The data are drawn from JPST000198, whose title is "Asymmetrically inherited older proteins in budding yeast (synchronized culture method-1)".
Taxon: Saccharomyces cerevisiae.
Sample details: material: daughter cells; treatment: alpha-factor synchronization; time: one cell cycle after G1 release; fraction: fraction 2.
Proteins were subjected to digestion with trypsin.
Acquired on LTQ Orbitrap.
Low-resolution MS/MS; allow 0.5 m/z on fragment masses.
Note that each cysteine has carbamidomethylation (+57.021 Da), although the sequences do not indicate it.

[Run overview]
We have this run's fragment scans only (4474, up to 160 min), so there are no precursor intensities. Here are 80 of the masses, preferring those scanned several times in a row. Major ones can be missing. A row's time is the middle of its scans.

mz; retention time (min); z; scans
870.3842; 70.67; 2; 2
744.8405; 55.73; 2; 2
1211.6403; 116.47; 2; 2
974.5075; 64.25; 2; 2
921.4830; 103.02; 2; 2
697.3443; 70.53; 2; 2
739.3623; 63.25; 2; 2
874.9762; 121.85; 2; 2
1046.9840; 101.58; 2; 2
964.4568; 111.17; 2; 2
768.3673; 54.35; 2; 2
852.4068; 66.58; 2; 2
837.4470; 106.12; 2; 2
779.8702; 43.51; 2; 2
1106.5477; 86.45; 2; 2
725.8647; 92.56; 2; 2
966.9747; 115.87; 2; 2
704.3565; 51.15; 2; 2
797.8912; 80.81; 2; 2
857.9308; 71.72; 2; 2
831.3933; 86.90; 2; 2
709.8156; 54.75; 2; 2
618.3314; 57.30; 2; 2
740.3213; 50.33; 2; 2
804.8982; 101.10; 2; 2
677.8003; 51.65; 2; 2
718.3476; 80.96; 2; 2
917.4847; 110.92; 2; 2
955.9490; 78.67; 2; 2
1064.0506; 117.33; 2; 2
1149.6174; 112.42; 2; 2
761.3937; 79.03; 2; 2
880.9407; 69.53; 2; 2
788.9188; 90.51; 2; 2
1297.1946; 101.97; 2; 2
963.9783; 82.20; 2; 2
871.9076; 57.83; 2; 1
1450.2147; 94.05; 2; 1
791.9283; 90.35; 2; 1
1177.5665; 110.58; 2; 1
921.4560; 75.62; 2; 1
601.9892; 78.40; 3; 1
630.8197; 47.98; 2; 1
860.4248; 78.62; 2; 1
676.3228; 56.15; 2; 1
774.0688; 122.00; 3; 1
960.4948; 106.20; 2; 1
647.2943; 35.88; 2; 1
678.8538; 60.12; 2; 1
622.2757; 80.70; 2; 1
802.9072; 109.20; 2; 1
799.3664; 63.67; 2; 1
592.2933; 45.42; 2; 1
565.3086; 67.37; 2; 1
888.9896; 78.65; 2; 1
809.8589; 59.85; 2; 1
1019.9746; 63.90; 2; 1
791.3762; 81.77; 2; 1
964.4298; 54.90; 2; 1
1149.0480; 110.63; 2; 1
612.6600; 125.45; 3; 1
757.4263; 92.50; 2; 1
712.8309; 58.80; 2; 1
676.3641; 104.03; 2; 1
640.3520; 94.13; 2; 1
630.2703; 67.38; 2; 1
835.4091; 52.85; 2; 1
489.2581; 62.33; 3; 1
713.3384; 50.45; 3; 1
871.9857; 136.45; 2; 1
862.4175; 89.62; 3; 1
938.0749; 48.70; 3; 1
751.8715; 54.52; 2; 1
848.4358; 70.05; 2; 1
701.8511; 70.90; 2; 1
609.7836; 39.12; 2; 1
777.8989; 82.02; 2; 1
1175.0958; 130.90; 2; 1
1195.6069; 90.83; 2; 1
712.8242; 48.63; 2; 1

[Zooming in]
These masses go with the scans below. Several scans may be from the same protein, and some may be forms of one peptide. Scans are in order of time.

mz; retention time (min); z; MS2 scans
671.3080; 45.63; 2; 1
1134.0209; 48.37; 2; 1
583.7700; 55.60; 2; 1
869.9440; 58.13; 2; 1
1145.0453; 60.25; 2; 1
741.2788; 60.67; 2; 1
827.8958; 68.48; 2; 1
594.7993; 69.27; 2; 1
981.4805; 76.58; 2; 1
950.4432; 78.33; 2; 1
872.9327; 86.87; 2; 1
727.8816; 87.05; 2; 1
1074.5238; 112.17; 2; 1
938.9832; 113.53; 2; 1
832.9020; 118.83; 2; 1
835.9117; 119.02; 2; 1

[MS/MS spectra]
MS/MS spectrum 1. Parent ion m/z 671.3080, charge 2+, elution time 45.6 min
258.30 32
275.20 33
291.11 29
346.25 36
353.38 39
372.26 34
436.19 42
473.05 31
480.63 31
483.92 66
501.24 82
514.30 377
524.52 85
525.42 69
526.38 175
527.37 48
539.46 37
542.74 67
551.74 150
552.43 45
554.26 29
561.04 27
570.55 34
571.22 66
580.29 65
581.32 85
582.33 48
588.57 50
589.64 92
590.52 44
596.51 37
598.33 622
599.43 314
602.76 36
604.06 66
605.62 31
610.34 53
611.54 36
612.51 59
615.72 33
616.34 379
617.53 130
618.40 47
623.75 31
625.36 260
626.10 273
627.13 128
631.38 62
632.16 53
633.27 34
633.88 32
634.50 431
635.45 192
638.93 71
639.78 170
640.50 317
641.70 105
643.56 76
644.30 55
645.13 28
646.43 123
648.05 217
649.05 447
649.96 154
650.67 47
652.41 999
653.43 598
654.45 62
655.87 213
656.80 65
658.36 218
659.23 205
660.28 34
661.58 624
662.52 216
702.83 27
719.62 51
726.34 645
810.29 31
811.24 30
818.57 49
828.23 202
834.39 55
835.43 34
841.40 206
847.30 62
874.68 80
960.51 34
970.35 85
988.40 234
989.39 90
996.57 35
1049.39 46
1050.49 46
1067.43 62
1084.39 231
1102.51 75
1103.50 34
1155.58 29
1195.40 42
Explained peaks: [(275.20, "y2 +QK"), (346.25, "y3 +A"), (514.30, "y5 +PA"), (726.34, "y7 +PD"), (841.40, "y8 +D"), (970.35, "y9 +E"), (1084.39, "y10 +N"), (1155.58, "y11 +A"), (372.26, "b3 +WAN"), (501.24, "b4 +E"), (616.34, "b5 +D"), (828.23, "b7 +PD"), (1195.40, "b11"), (810.29, "b7-H2O"), (1049.39, "b10-H2O"), (617.53, "b5+i")]
Likeliest peptide: WANEDPDPAAQK 0.99

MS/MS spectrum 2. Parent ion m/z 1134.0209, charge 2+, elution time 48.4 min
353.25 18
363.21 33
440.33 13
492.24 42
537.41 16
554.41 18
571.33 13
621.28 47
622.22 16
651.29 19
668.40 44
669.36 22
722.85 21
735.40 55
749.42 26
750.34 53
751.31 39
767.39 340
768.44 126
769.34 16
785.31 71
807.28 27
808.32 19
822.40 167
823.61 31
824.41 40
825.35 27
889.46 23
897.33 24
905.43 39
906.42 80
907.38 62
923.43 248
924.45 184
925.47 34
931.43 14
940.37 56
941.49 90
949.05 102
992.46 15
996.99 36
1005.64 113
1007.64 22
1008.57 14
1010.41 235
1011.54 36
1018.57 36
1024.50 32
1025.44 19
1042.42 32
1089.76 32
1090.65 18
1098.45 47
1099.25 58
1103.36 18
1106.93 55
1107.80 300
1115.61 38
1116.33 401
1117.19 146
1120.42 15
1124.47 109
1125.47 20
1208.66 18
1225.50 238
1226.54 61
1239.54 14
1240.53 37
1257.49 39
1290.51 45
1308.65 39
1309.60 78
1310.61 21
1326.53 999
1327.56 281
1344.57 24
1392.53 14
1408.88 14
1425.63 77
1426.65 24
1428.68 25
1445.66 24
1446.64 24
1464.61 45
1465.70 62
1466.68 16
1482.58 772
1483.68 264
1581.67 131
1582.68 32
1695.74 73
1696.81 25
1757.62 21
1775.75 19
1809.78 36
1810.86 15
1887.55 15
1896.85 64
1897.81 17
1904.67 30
Explained peaks: [(363.21, "y3 +TSR"), (492.24, "y4 +E"), (621.28, "y5 +E"), (735.40, "y6 +N"), (822.40, "y7 +S"), (1010.41, "y9 +ST"), (1124.47, "y10 +N"), (1225.50, "y11 +T"), (1326.53, "y12 +T"), (1425.63, "y13 +V"), (1482.58, "y14 +G"), (1581.67, "y15 +V"), (1695.74, "y16 +N"), (1809.78, "y17 +N"), (1896.85, "y18 +S"), (949.05, "y18^2"), (1005.64, "y19^2 +I"), (785.31, "b7"), (941.49, "b9 +GV"), (1042.42, "b10 +T"), (1257.49, "b12 +TN"), (1344.57, "b13 +S"), (1445.66, "b14 +T"), (1775.75, "b17 +SNE"), (906.42, "y8-NH3"), (1308.65, "y12-H2O"), (1309.60, "y12-NH3"), (1464.61, "y14-H2O"), (1465.70, "y14-NH3"), (668.40, "b6-H2O"), (767.39, "b7-H2O"), (824.41, "b8-H2O"), (1024.50, "b10-H2O"), (1239.54, "b12-H2O"), (1240.53, "b12-NH3"), (1428.68, "b14-NH3"), (1115.61, "a11"), (923.43, "b9-H2O or y8"), (622.22, "y5+i"), (768.44, "b7-H2O+i"), (1011.54, "y9+i"), (1226.54, "y11+i"), (1310.61, "y12-NH3+i"), (1426.65, "y13+i"), (1446.64, "b14+i"), (1466.68, "y14-NH3+i"), (1483.68, "y14+i"), (1582.68, "y15+i"), (1696.81, "y16+i"), (1810.86, "y17+i"), (1897.81, "y18+i")]
Likeliest peptide: EQISNNVGVTTNSTSNEETSR 0.99

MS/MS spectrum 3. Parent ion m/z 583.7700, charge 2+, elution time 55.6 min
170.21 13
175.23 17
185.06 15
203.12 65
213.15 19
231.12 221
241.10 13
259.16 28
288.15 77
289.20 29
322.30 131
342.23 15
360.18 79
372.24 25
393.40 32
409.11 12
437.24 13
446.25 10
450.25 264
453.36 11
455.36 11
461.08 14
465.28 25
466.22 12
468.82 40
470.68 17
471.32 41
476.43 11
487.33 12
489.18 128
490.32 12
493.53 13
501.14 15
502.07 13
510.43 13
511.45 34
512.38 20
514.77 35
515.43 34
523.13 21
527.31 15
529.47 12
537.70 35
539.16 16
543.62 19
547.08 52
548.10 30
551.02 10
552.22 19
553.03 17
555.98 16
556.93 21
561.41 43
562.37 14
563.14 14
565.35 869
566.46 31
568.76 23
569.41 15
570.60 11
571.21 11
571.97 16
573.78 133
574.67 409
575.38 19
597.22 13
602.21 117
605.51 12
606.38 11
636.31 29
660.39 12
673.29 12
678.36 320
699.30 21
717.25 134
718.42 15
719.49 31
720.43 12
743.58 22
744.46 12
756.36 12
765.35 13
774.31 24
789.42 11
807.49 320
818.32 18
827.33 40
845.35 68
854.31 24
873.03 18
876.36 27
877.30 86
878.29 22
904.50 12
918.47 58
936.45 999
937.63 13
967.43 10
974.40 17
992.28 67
Explained peaks: [(322.30, "y2 +FR"), (450.25, "y4 +GA"), (565.35, "y5 +D"), (678.36, "y6 +I"), (807.49, "y7 +E"), (936.45, "y8 +E"), (468.82, "y8^2"), (231.12, "b2 +TE"), (360.18, "b3 +E"), (489.18, "b4 +E"), (602.21, "b5 +I"), (717.25, "b6 +D"), (774.31, "b7 +G"), (845.35, "b8 +A"), (992.28, "b9 +F"), (918.47, "y8-H2O"), (471.32, "b4-H2O"), (699.30, "b6-H2O"), (827.33, "b8-H2O"), (203.12, "a2"), (574.67, "parent-H2O^2"), (490.32, "b4+i"), (566.46, "y5+i"), (718.42, "b6+i"), (937.63, "y8+i")]
Likeliest peptide: TEEEIDGAFR 0.99

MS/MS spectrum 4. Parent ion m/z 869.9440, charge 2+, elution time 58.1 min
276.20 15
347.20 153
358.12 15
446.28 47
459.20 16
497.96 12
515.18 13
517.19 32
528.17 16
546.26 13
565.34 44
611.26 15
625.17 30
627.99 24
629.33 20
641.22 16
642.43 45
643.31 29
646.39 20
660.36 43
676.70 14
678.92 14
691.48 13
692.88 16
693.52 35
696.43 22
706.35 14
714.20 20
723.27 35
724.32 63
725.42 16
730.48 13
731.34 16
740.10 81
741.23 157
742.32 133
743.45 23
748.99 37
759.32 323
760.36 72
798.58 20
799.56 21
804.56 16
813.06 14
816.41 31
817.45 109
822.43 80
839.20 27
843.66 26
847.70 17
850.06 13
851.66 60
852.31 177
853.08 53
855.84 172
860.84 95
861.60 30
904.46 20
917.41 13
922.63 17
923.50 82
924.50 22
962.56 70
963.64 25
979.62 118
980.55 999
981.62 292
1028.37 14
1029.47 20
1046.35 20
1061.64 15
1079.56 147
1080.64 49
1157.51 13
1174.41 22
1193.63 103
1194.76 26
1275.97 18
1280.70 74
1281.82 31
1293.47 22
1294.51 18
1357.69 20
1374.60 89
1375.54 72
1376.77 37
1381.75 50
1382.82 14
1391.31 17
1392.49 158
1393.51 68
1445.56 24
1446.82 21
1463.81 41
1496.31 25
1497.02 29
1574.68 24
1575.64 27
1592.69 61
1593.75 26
Explained peaks: [(565.34, "y5"), (693.52, "y6 +Q"), (822.43, "y7 +E"), (923.50, "y8 +T"), (980.55, "y9 +G"), (1079.56, "y10 +V"), (1193.63, "y11 +N"), (1280.70, "y12 +S"), (1381.75, "y13 +T"), (748.99, "y14^2 +D"), (660.36, "b6"), (759.32, "b7 +V"), (816.41, "b8 +G"), (917.41, "b9 +T"), (1046.35, "b10 +E"), (1174.41, "b11 +Q"), (962.56, "y9-H2O"), (740.10, "y14-H2O^2"), (741.23, "b7-H2O"), (860.84, "parent-H2O^2"), (760.36, "b7+i"), (924.50, "y8+i"), (963.64, "y9-H2O+i"), (981.62, "y9+i"), (1080.64, "y10+i"), (1194.76, "y11+i"), (1281.82, "y12+i"), (1382.82, "y13+i")]
Likeliest peptide: IEDTSNVGTEQLVAEK[Label:13C(6)] 0.99

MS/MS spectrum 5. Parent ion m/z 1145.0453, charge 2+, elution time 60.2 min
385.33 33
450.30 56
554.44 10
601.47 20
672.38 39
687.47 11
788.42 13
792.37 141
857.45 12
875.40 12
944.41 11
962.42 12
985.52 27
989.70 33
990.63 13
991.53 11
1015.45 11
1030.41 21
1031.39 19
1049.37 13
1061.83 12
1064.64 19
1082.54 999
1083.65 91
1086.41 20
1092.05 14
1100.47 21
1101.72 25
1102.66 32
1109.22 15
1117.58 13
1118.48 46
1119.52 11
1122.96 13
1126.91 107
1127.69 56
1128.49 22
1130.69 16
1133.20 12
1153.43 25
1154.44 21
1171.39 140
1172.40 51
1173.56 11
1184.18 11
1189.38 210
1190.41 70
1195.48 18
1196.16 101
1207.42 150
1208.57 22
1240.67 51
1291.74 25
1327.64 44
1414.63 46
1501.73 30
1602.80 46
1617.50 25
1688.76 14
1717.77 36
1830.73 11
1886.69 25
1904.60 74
Explained peaks: [(385.33, "y3 +PLR"), (672.38, "y6 +ASE"), (985.52, "y9 +PSE"), (1082.54, "y10 +P"), (1240.67, "y12 +SA"), (1327.64, "y13 +S"), (1414.63, "y14 +S"), (1501.73, "y15 +S"), (1602.80, "y16 +T"), (1717.77, "y17 +D"), (1101.72, "y22^2"), (788.42, "b8"), (875.40, "b9 +S"), (962.42, "b10 +S"), (1207.42, "b13 +SSA"), (1688.76, "b18"), (857.45, "b9-H2O"), (944.41, "b10-H2O"), (1118.48, "b12-H2O"), (1886.69, "b20-H2O"), (1083.65, "y10+i"), (1208.57, "b13+i")]
Likeliest peptide: SGVNTLDTSSSSAPPSEASEPLR 0.99

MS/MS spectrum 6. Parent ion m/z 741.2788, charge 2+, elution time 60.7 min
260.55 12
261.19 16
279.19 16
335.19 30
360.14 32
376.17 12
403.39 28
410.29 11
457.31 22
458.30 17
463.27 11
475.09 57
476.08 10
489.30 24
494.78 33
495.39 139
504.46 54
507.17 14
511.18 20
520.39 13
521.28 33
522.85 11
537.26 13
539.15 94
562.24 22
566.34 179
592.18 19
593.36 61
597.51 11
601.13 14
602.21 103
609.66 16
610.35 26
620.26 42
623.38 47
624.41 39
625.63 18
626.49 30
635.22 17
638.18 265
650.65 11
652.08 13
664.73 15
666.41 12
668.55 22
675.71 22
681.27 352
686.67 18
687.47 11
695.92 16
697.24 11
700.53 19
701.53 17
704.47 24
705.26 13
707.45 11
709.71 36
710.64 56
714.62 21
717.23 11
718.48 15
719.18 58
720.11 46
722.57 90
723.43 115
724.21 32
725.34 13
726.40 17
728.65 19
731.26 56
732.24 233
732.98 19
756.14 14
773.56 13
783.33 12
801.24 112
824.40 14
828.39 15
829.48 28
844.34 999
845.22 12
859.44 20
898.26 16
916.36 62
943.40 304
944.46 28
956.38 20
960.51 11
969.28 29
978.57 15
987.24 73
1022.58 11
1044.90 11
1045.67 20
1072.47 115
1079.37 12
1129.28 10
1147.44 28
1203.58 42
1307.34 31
Explained peaks: [(335.19, "y2 +CR"), (495.39, "y3 +C"), (566.34, "y4 +A"), (681.27, "y5 +D"), (844.34, "y6 +Y"), (943.40, "y7 +V"), (1072.47, "y8 +E"), (1203.58, "y9 +M"), (602.21, "y9^2"), (539.15, "b4"), (638.18, "b5 +V"), (801.24, "b6 +Y"), (916.36, "b7 +D"), (987.24, "b8 +A"), (1147.44, "b9 +C"), (1307.34, "b10 +C"), (521.28, "b4-H2O"), (620.26, "b5-H2O"), (969.28, "b8-H2O"), (511.18, "a4"), (610.35, "a5"), (732.24, "parent-H2O^2"), (845.22, "y6+i"), (944.46, "y7+i")]
Likeliest peptide: YDMEVYDACCR 0.99

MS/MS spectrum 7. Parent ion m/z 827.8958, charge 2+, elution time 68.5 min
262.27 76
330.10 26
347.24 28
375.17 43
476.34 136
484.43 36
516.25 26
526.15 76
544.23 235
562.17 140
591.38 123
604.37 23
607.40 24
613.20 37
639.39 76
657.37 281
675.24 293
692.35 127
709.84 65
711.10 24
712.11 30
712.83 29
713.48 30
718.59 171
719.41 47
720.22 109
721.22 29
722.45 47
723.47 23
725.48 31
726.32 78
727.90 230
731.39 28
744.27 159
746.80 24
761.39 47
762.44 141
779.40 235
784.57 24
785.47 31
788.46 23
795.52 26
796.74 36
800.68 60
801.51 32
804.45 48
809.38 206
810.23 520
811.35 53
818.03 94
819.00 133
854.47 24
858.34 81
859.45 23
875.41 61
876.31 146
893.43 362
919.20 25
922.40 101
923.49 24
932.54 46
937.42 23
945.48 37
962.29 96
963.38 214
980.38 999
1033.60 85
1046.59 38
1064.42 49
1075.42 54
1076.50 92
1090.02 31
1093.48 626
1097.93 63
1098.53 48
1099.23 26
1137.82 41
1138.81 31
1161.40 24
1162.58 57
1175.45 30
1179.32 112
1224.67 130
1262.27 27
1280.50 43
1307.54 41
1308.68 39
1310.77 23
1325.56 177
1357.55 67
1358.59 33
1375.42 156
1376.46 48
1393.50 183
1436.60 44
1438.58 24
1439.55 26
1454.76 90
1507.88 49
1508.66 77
Explained peaks: [(262.27, "y2 +DK"), (375.17, "y3 +I"), (476.34, "y4 +T"), (591.38, "y5 +D"), (692.35, "y6 +T"), (779.40, "y7 +S"), (893.43, "y8 +N"), (980.38, "y9 +S"), (1093.48, "y10 +I"), (1224.67, "y11 +M"), (1325.56, "y12 +T"), (1454.76, "y13 +E"), (727.90, "y13^2"), (330.10, "b3 +TVE"), (562.17, "b5 +TM"), (675.24, "b6 +I"), (762.44, "b7 +S"), (876.31, "b8 +N"), (963.38, "b9 +S"), (1064.42, "b10 +T"), (1179.32, "b11 +D"), (1280.50, "b12 +T"), (1393.50, "b13 +I"), (1508.66, "b14 +D"), (761.39, "y7-H2O"), (875.41, "y8-H2O"), (962.29, "y9-H2O"), (1075.42, "y10-H2O"), (1076.50, "y10-NH3"), (1307.54, "y12-H2O"), (1436.60, "y13-H2O"), (544.23, "b5-H2O"), (657.37, "b6-H2O"), (744.27, "b7-H2O"), (858.34, "b8-H2O"), (945.48, "b9-H2O"), (1161.40, "b11-H2O"), (1162.58, "b11-NH3"), (1375.42, "b13-H2O"), (819.00, "parent-H2O^2")]
Likeliest peptide: TVETMISNSTDTIDK 0.99

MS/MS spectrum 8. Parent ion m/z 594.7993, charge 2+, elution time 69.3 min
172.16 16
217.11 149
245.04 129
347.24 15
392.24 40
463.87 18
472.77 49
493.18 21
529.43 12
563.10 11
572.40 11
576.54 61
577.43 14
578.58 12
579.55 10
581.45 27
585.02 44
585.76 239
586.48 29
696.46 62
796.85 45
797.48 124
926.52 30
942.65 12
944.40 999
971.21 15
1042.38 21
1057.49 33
Explained peaks: [(581.45, "y5"), (696.46, "y6 +D"), (797.48, "y7 +T"), (944.40, "y8 +F"), (472.77, "y8^2"), (1057.49, "y9 +I"), (245.04, "b2 +MI"), (392.24, "b3 +F"), (493.18, "b4 +T"), (926.52, "y8-H2O"), (217.11, "a2"), (585.76, "parent-H2O^2")]
Likeliest peptide: MIFTDDELAK[Label:13C(6)] 0.99

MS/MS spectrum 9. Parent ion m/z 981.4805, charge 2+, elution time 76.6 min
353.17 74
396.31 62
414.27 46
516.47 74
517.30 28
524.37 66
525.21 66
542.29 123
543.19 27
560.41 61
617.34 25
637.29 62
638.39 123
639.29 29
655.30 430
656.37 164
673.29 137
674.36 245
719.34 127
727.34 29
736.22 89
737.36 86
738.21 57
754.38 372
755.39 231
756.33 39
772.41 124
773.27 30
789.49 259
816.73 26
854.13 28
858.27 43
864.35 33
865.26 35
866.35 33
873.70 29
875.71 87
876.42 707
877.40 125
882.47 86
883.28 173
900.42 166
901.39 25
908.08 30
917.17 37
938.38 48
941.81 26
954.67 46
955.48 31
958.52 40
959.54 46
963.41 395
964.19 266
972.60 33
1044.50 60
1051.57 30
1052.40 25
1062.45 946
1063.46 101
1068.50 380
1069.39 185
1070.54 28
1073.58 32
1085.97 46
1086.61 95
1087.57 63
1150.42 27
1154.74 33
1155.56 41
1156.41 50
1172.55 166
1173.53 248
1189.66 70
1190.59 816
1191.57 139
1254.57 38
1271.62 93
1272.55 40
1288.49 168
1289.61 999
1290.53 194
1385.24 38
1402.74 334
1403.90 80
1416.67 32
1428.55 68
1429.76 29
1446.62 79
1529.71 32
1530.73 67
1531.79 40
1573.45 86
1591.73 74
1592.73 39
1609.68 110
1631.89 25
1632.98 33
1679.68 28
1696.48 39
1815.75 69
Explained peaks: [(353.17, "y3 +SLK[Label:13C(6)]"), (617.34, "y5 +TY"), (674.36, "y6 +G"), (789.49, "y7 +D"), (876.42, "y8 +S"), (1062.45, "y9 +W"), (1190.59, "y10 +Q"), (1289.61, "y11 +V"), (1402.74, "y12 +I"), (1530.73, "y13 +Q"), (1631.89, "y14 +T"), (673.29, "b6"), (772.41, "b7 +V"), (900.42, "b8 +Q"), (1086.61, "b9 +W"), (1173.53, "b10 +S"), (1288.49, "b11 +D"), (1446.62, "b13 +GT"), (1609.68, "b14 +Y"), (1044.50, "y9-H2O"), (1172.55, "y10-H2O"), (414.27, "b4-H2O"), (542.29, "b5-H2O"), (655.30, "b6-H2O"), (754.38, "b7-H2O"), (882.47, "b8-H2O"), (1068.50, "b9-H2O"), (1155.56, "b10-H2O"), (1156.41, "b10-NH3"), (1428.55, "b13-H2O"), (1591.73, "b14-H2O"), (1679.68, "b15-NH3"), (1271.62, "y11-H2O or b11-NH3"), (972.60, "parent-H2O^2"), (773.27, "b7+i"), (877.40, "y8+i"), (901.39, "b8+i"), (1063.46, "y9+i"), (1069.39, "b9-H2O+i"), (1087.57, "b9+i"), (1191.57, "y10+i"), (1290.53, "y11+i"), (1403.90, "y12+i"), (1531.79, "y13+i")]
Likeliest peptide: ESNTQIVQWSDGTYSLK[Label:13C(6)] 0.99

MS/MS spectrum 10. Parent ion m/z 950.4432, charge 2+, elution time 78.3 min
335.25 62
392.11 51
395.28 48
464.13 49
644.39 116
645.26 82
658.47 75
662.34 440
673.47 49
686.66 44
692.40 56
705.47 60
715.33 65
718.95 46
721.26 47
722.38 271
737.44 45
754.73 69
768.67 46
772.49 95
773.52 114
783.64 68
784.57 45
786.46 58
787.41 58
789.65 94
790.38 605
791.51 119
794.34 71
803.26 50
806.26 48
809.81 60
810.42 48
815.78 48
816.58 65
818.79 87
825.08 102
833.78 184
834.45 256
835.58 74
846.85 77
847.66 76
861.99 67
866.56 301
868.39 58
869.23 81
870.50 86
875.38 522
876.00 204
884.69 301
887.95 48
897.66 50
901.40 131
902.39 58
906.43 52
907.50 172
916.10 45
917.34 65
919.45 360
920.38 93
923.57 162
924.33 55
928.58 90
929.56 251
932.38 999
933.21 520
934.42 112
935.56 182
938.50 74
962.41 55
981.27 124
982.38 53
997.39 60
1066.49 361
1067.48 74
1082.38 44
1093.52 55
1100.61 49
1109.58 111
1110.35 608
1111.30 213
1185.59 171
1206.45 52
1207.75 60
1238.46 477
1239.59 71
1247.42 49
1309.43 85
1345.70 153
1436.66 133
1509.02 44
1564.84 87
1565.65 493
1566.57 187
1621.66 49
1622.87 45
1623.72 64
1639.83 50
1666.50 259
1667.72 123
Explained peaks: [(335.25, "y3 +TTN"), (464.13, "y4 +E"), (662.34, "y6 +PT"), (1185.59, "y10"), (1345.70, "y11 +C"), (673.47, "y11^2"), (1623.72, "y13 +DY"), (869.23, "y14^2 +I"), (392.11, "b3 +YID"), (715.33, "b5 +YC"), (1238.46, "b9"), (1436.66, "b11 +PT"), (1565.65, "b12 +E"), (1666.50, "b13 +T"), (884.69, "b14^2 +T"), (644.39, "y6-H2O"), (907.50, "y8-H2O"), (810.42, "b6-H2O"), (1239.59, "b9+i"), (1566.57, "b12+i")]
Likeliest peptide: YIDYCLFEK[Label:13C(6)]PTETTN 0.85; alternatively YIDYCLFK[Label:13C(6)]EPTETTN 0.10

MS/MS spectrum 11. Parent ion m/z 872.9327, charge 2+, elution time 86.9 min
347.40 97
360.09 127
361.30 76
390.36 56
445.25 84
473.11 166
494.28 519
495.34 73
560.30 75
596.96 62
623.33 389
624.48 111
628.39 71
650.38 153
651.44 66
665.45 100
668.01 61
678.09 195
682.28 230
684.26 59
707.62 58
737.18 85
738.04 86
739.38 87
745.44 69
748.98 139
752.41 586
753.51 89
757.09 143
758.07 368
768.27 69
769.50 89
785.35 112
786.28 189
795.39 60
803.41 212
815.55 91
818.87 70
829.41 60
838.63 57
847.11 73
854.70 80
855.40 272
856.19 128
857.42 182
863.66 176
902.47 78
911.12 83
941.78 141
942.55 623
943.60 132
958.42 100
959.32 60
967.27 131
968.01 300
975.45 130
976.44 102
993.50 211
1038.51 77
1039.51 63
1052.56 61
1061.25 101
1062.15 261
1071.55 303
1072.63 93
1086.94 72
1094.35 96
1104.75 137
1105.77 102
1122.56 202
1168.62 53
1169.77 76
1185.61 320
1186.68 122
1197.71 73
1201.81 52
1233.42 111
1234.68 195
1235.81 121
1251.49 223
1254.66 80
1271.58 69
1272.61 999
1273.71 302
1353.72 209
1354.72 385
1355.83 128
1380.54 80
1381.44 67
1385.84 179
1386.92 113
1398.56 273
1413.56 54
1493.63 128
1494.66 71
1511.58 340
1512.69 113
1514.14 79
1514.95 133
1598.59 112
Explained peaks: [(942.55, "y8"), (1071.55, "y9 +E"), (1185.61, "y10 +N"), (1272.61, "y11 +S"), (1385.84, "y12 +I"), (758.07, "y13^2 +E"), (360.09, "b3 +TEE"), (473.11, "b4 +I"), (560.30, "b5 +S"), (803.41, "b7 +NE"), (1168.62, "y10-NH3"), (1254.66, "y11-H2O"), (785.35, "b7-H2O"), (786.28, "b7-NH3"), (857.42, "b8-NH3"), (445.25, "a4"), (943.60, "y8+i"), (1072.63, "y9+i"), (1186.68, "y10+i"), (1273.71, "y11+i"), (1386.92, "y12+i")]
Likeliest peptide: TEEISNEALEEFISK[Label:13C(6)] 0.99

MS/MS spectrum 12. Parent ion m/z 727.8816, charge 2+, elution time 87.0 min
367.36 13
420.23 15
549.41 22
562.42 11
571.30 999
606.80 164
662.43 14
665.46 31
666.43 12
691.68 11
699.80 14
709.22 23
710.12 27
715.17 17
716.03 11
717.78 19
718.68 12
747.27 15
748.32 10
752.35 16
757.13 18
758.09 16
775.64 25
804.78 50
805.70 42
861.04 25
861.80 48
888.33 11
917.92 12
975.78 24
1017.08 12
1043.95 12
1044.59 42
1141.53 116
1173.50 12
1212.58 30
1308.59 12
Explained peaks: [(549.41, "y4"), (1044.59, "y9"), (1141.53, "y10 +P"), (571.30, "y10^2"), (1212.58, "y11 +A"), (606.80, "y11^2")]
Likeliest peptide: EIAPPGDLLECLK 0.99

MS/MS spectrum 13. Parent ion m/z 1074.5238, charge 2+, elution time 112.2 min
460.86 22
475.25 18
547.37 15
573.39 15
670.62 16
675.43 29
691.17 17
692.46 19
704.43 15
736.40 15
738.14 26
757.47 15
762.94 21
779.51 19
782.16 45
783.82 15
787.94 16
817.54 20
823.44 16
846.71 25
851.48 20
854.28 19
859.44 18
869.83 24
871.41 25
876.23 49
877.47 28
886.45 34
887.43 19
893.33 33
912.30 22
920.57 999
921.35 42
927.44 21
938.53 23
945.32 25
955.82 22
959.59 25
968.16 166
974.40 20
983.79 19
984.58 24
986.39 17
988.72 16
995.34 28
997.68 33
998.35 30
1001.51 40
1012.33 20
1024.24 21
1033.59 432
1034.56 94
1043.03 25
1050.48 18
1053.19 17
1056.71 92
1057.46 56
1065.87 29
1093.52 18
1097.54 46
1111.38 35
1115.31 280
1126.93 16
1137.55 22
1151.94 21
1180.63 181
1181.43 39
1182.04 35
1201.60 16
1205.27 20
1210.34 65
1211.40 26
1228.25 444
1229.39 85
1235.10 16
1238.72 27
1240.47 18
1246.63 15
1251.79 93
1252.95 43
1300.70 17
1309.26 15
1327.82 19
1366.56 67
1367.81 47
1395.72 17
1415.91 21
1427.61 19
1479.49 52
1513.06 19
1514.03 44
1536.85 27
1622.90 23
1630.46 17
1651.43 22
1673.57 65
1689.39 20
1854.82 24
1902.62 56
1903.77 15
Explained peaks: [(920.57, "y8"), (1033.59, "y9 +L"), (1180.63, "y10 +F"), (1251.79, "y11 +A"), (1366.56, "y12 +D"), (959.59, "y16^2"), (782.16, "b6"), (968.16, "b8 +DA"), (1115.31, "b9 +F"), (1228.25, "b10 +L"), (1902.62, "b16"), (1210.34, "b10-H2O"), (1034.56, "y9+i"), (1211.40, "b10-H2O+i"), (1229.39, "b10+i"), (1252.95, "y11+i"), (1903.77, "b16+i")]
Likeliest peptide: MVEDCFDAFLPSYLTIVK 0.99

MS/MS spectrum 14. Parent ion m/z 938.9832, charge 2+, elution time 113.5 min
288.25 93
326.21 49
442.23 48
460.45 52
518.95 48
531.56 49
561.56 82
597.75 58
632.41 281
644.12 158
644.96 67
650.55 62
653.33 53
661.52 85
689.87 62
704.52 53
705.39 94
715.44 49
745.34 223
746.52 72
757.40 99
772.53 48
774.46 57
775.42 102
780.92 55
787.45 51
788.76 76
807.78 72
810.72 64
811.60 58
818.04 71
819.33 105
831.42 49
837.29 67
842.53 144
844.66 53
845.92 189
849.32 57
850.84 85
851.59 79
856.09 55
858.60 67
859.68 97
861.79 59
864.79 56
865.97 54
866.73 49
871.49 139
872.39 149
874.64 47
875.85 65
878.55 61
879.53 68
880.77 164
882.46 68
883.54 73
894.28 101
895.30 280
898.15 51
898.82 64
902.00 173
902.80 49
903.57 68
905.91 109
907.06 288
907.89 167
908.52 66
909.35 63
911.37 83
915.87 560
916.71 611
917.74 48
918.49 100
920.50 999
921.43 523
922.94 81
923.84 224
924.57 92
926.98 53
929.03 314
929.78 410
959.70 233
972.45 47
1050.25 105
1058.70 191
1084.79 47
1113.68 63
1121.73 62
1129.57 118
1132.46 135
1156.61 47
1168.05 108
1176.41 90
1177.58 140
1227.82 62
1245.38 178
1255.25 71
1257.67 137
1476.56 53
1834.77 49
Explained peaks: [(288.25, "y2 +IR"), (632.41, "y5 +CAI"), (745.34, "y6 +I"), (844.66, "y7 +V"), (959.70, "y8 +D"), (1058.70, "y9 +V"), (1129.57, "y10 +A"), (1257.67, "y11 +Q"), (772.53, "y14^2 +TGQ"), (845.92, "y15^2 +F"), (819.33, "b8"), (918.49, "b9 +V"), (1132.46, "b11 +DV"), (1245.38, "b12 +I"), (1476.56, "b14 +CA"), (872.39, "y16-H2O^2"), (929.78, "parent-H2O^2"), (746.52, "y6+i")]
Likeliest peptide: DAFTGQQAVDVICAIIR 0.99

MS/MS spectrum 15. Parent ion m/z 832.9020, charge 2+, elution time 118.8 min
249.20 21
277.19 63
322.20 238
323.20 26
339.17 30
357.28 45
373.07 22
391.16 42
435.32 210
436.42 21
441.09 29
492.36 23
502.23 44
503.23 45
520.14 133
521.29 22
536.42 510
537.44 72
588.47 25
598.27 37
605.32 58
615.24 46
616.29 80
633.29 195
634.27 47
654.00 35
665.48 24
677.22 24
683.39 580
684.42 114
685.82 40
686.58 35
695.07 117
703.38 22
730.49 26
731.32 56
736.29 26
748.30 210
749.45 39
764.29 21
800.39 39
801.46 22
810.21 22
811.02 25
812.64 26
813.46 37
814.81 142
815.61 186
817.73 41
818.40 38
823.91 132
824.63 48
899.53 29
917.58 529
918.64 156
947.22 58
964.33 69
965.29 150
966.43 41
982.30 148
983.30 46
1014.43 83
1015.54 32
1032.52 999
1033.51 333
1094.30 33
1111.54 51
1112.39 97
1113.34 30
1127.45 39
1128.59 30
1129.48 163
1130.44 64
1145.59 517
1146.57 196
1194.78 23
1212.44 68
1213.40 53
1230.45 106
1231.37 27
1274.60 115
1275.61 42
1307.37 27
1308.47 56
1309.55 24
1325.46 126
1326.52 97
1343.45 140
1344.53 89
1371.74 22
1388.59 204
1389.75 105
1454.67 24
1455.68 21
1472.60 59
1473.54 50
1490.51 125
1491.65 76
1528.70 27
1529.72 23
Explained peaks: [(322.20, "y2 +FR"), (435.32, "y3 +L"), (536.42, "y4 +T"), (683.39, "y5 +F"), (917.58, "y7 +SF"), (1032.52, "y8 +D"), (1145.59, "y9 +L"), (1274.60, "y10 +E"), (1388.59, "y11 +N"), (695.07, "y11^2"), (277.19, "b2 +FE"), (391.16, "b3 +N"), (520.14, "b4 +E"), (633.29, "b5 +L"), (748.30, "b6 +D"), (982.30, "b8 +SF"), (1129.48, "b9 +F"), (1230.45, "b10 +T"), (813.46, "y6-NH3"), (899.53, "y7-H2O"), (1014.43, "y8-H2O"), (1371.74, "y11-NH3"), (373.07, "b3-H2O"), (502.23, "b4-H2O"), (503.23, "b4-NH3"), (615.24, "b5-H2O"), (616.29, "b5-NH3"), (731.32, "b6-NH3"), (818.40, "b7-NH3"), (964.33, "b8-H2O"), (965.29, "b8-NH3"), (1111.54, "b9-H2O"), (1112.39, "b9-NH3"), (1212.44, "b10-H2O"), (1472.60, "b12-H2O"), (249.20, "a2"), (605.32, "a5"), (823.91, "parent-H2O^2"), (436.42, "y3+i"), (521.29, "b4+i"), (537.44, "y4+i"), (634.27, "b5+i"), (684.42, "y5+i"), (749.45, "b6+i"), (918.64, "y7+i"), (966.43, "b8-NH3+i"), (983.30, "b8+i"), (1033.51, "y8+i"), (1113.34, "b9-NH3+i"), (1130.44, "b9+i"), (1146.57, "y9+i"), (1231.37, "b10+i"), (1275.61, "y10+i"), (1389.75, "y11+i"), (1473.54, "b12-H2O+i")]
Likeliest peptide: FENELDSFFTLFR 0.99

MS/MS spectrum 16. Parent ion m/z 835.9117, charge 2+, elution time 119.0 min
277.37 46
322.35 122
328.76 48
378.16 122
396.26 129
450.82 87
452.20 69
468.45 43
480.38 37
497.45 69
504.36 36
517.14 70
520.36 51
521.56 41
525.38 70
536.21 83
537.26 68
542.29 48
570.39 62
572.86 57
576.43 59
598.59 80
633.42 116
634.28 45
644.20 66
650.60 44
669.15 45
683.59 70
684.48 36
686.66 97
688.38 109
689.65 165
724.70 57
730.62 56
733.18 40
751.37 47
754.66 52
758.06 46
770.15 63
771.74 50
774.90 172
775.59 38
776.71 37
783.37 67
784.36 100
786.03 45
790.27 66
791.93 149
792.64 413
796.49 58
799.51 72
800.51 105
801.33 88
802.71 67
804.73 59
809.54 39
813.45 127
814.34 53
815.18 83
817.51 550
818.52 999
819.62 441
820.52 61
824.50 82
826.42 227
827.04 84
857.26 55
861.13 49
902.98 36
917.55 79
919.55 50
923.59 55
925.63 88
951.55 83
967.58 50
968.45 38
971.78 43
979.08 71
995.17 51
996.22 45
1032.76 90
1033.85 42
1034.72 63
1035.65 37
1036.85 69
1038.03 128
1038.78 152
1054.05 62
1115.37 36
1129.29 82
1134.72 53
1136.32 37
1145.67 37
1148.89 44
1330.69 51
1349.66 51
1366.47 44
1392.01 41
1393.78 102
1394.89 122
Against scan 15, the neutral mass is about 6.02 Da heavier. The peaks in common include that scan's b2, b4 and b5. Shifted by that mass: scan 15's y5 to 689.65, y7 to 923.59, y8 to 1038.78, y11 to 1394.89.
Explained peaks: [(689.65, "y5"), (923.59, "y7 +SF"), (1038.78, "y8 +D"), (1394.89, "y11 +NEL"), (277.37, "b2 +FE"), (520.36, "b4 +NE"), (633.42, "b5 +L"), (1134.72, "y9-NH3"), (730.62, "b6-H2O"), (817.51, "b7-H2O"), (818.52, "b7-NH3"), (827.04, "parent-H2O^2"), (634.28, "b5+i"), (819.62, "b7-NH3+i")]
Likeliest peptide: FENELDSFFTLFR[Label:13C(6)] 0.90

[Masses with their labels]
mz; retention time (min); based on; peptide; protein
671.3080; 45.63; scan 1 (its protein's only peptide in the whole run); WANEDPDPAAQK; CWC2 (rests on one peptide)
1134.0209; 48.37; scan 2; EQISNNVGVTTNSTSNEETSR; LEO1
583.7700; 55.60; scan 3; TEEEIDGAFR; SEY1
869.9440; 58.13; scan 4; IEDTSNVGTEQLVAEK[Label:13C(6)]; ISW1
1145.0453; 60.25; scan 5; SGVNTLDTSSSSAPPSEASEPLR; MCM4
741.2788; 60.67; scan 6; YDMEVYDACCR; CNA1
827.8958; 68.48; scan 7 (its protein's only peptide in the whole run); TVETMISNSTDTIDK; SUM1 (rests on one peptide)
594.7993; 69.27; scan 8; MIFTDDELAK[Label:13C(6)]; SPB1
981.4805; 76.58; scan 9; ESNTQIVQWSDGTYSLK[Label:13C(6)]; LEO1
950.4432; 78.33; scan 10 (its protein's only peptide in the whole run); YIDYCLFEK[Label:13C(6)]PTETTN; ALG9 (rests on one peptide)
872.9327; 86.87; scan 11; TEEISNEALEEFISK[Label:13C(6)]; SEY1
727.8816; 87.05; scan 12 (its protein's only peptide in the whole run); EIAPPGDLLECLK; SCP1 (rests on one peptide)
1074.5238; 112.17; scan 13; MVEDCFDAFLPSYLTIVK; HEM13
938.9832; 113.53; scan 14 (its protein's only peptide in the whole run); DAFTGQQAVDVICAIIR; ROM2 (rests on one peptide)
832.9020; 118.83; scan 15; FENELDSFFTLFR; UGP1
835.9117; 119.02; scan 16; FENELDSFFTLFR[Label:13C(6)]; UGP1

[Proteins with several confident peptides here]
- Scans 2 and 9: 2 peptides of RNA polymerase-associated protein LEO1 (LEO1, P38439). These scans cover residues 13-33 and 232-248 of its 464 residues.
- Scans 3 and 11: 2 peptides of Protein SEY1 (SEY1, Q99287). These scans cover residues 303-317 and 581-590 of its 776 residues.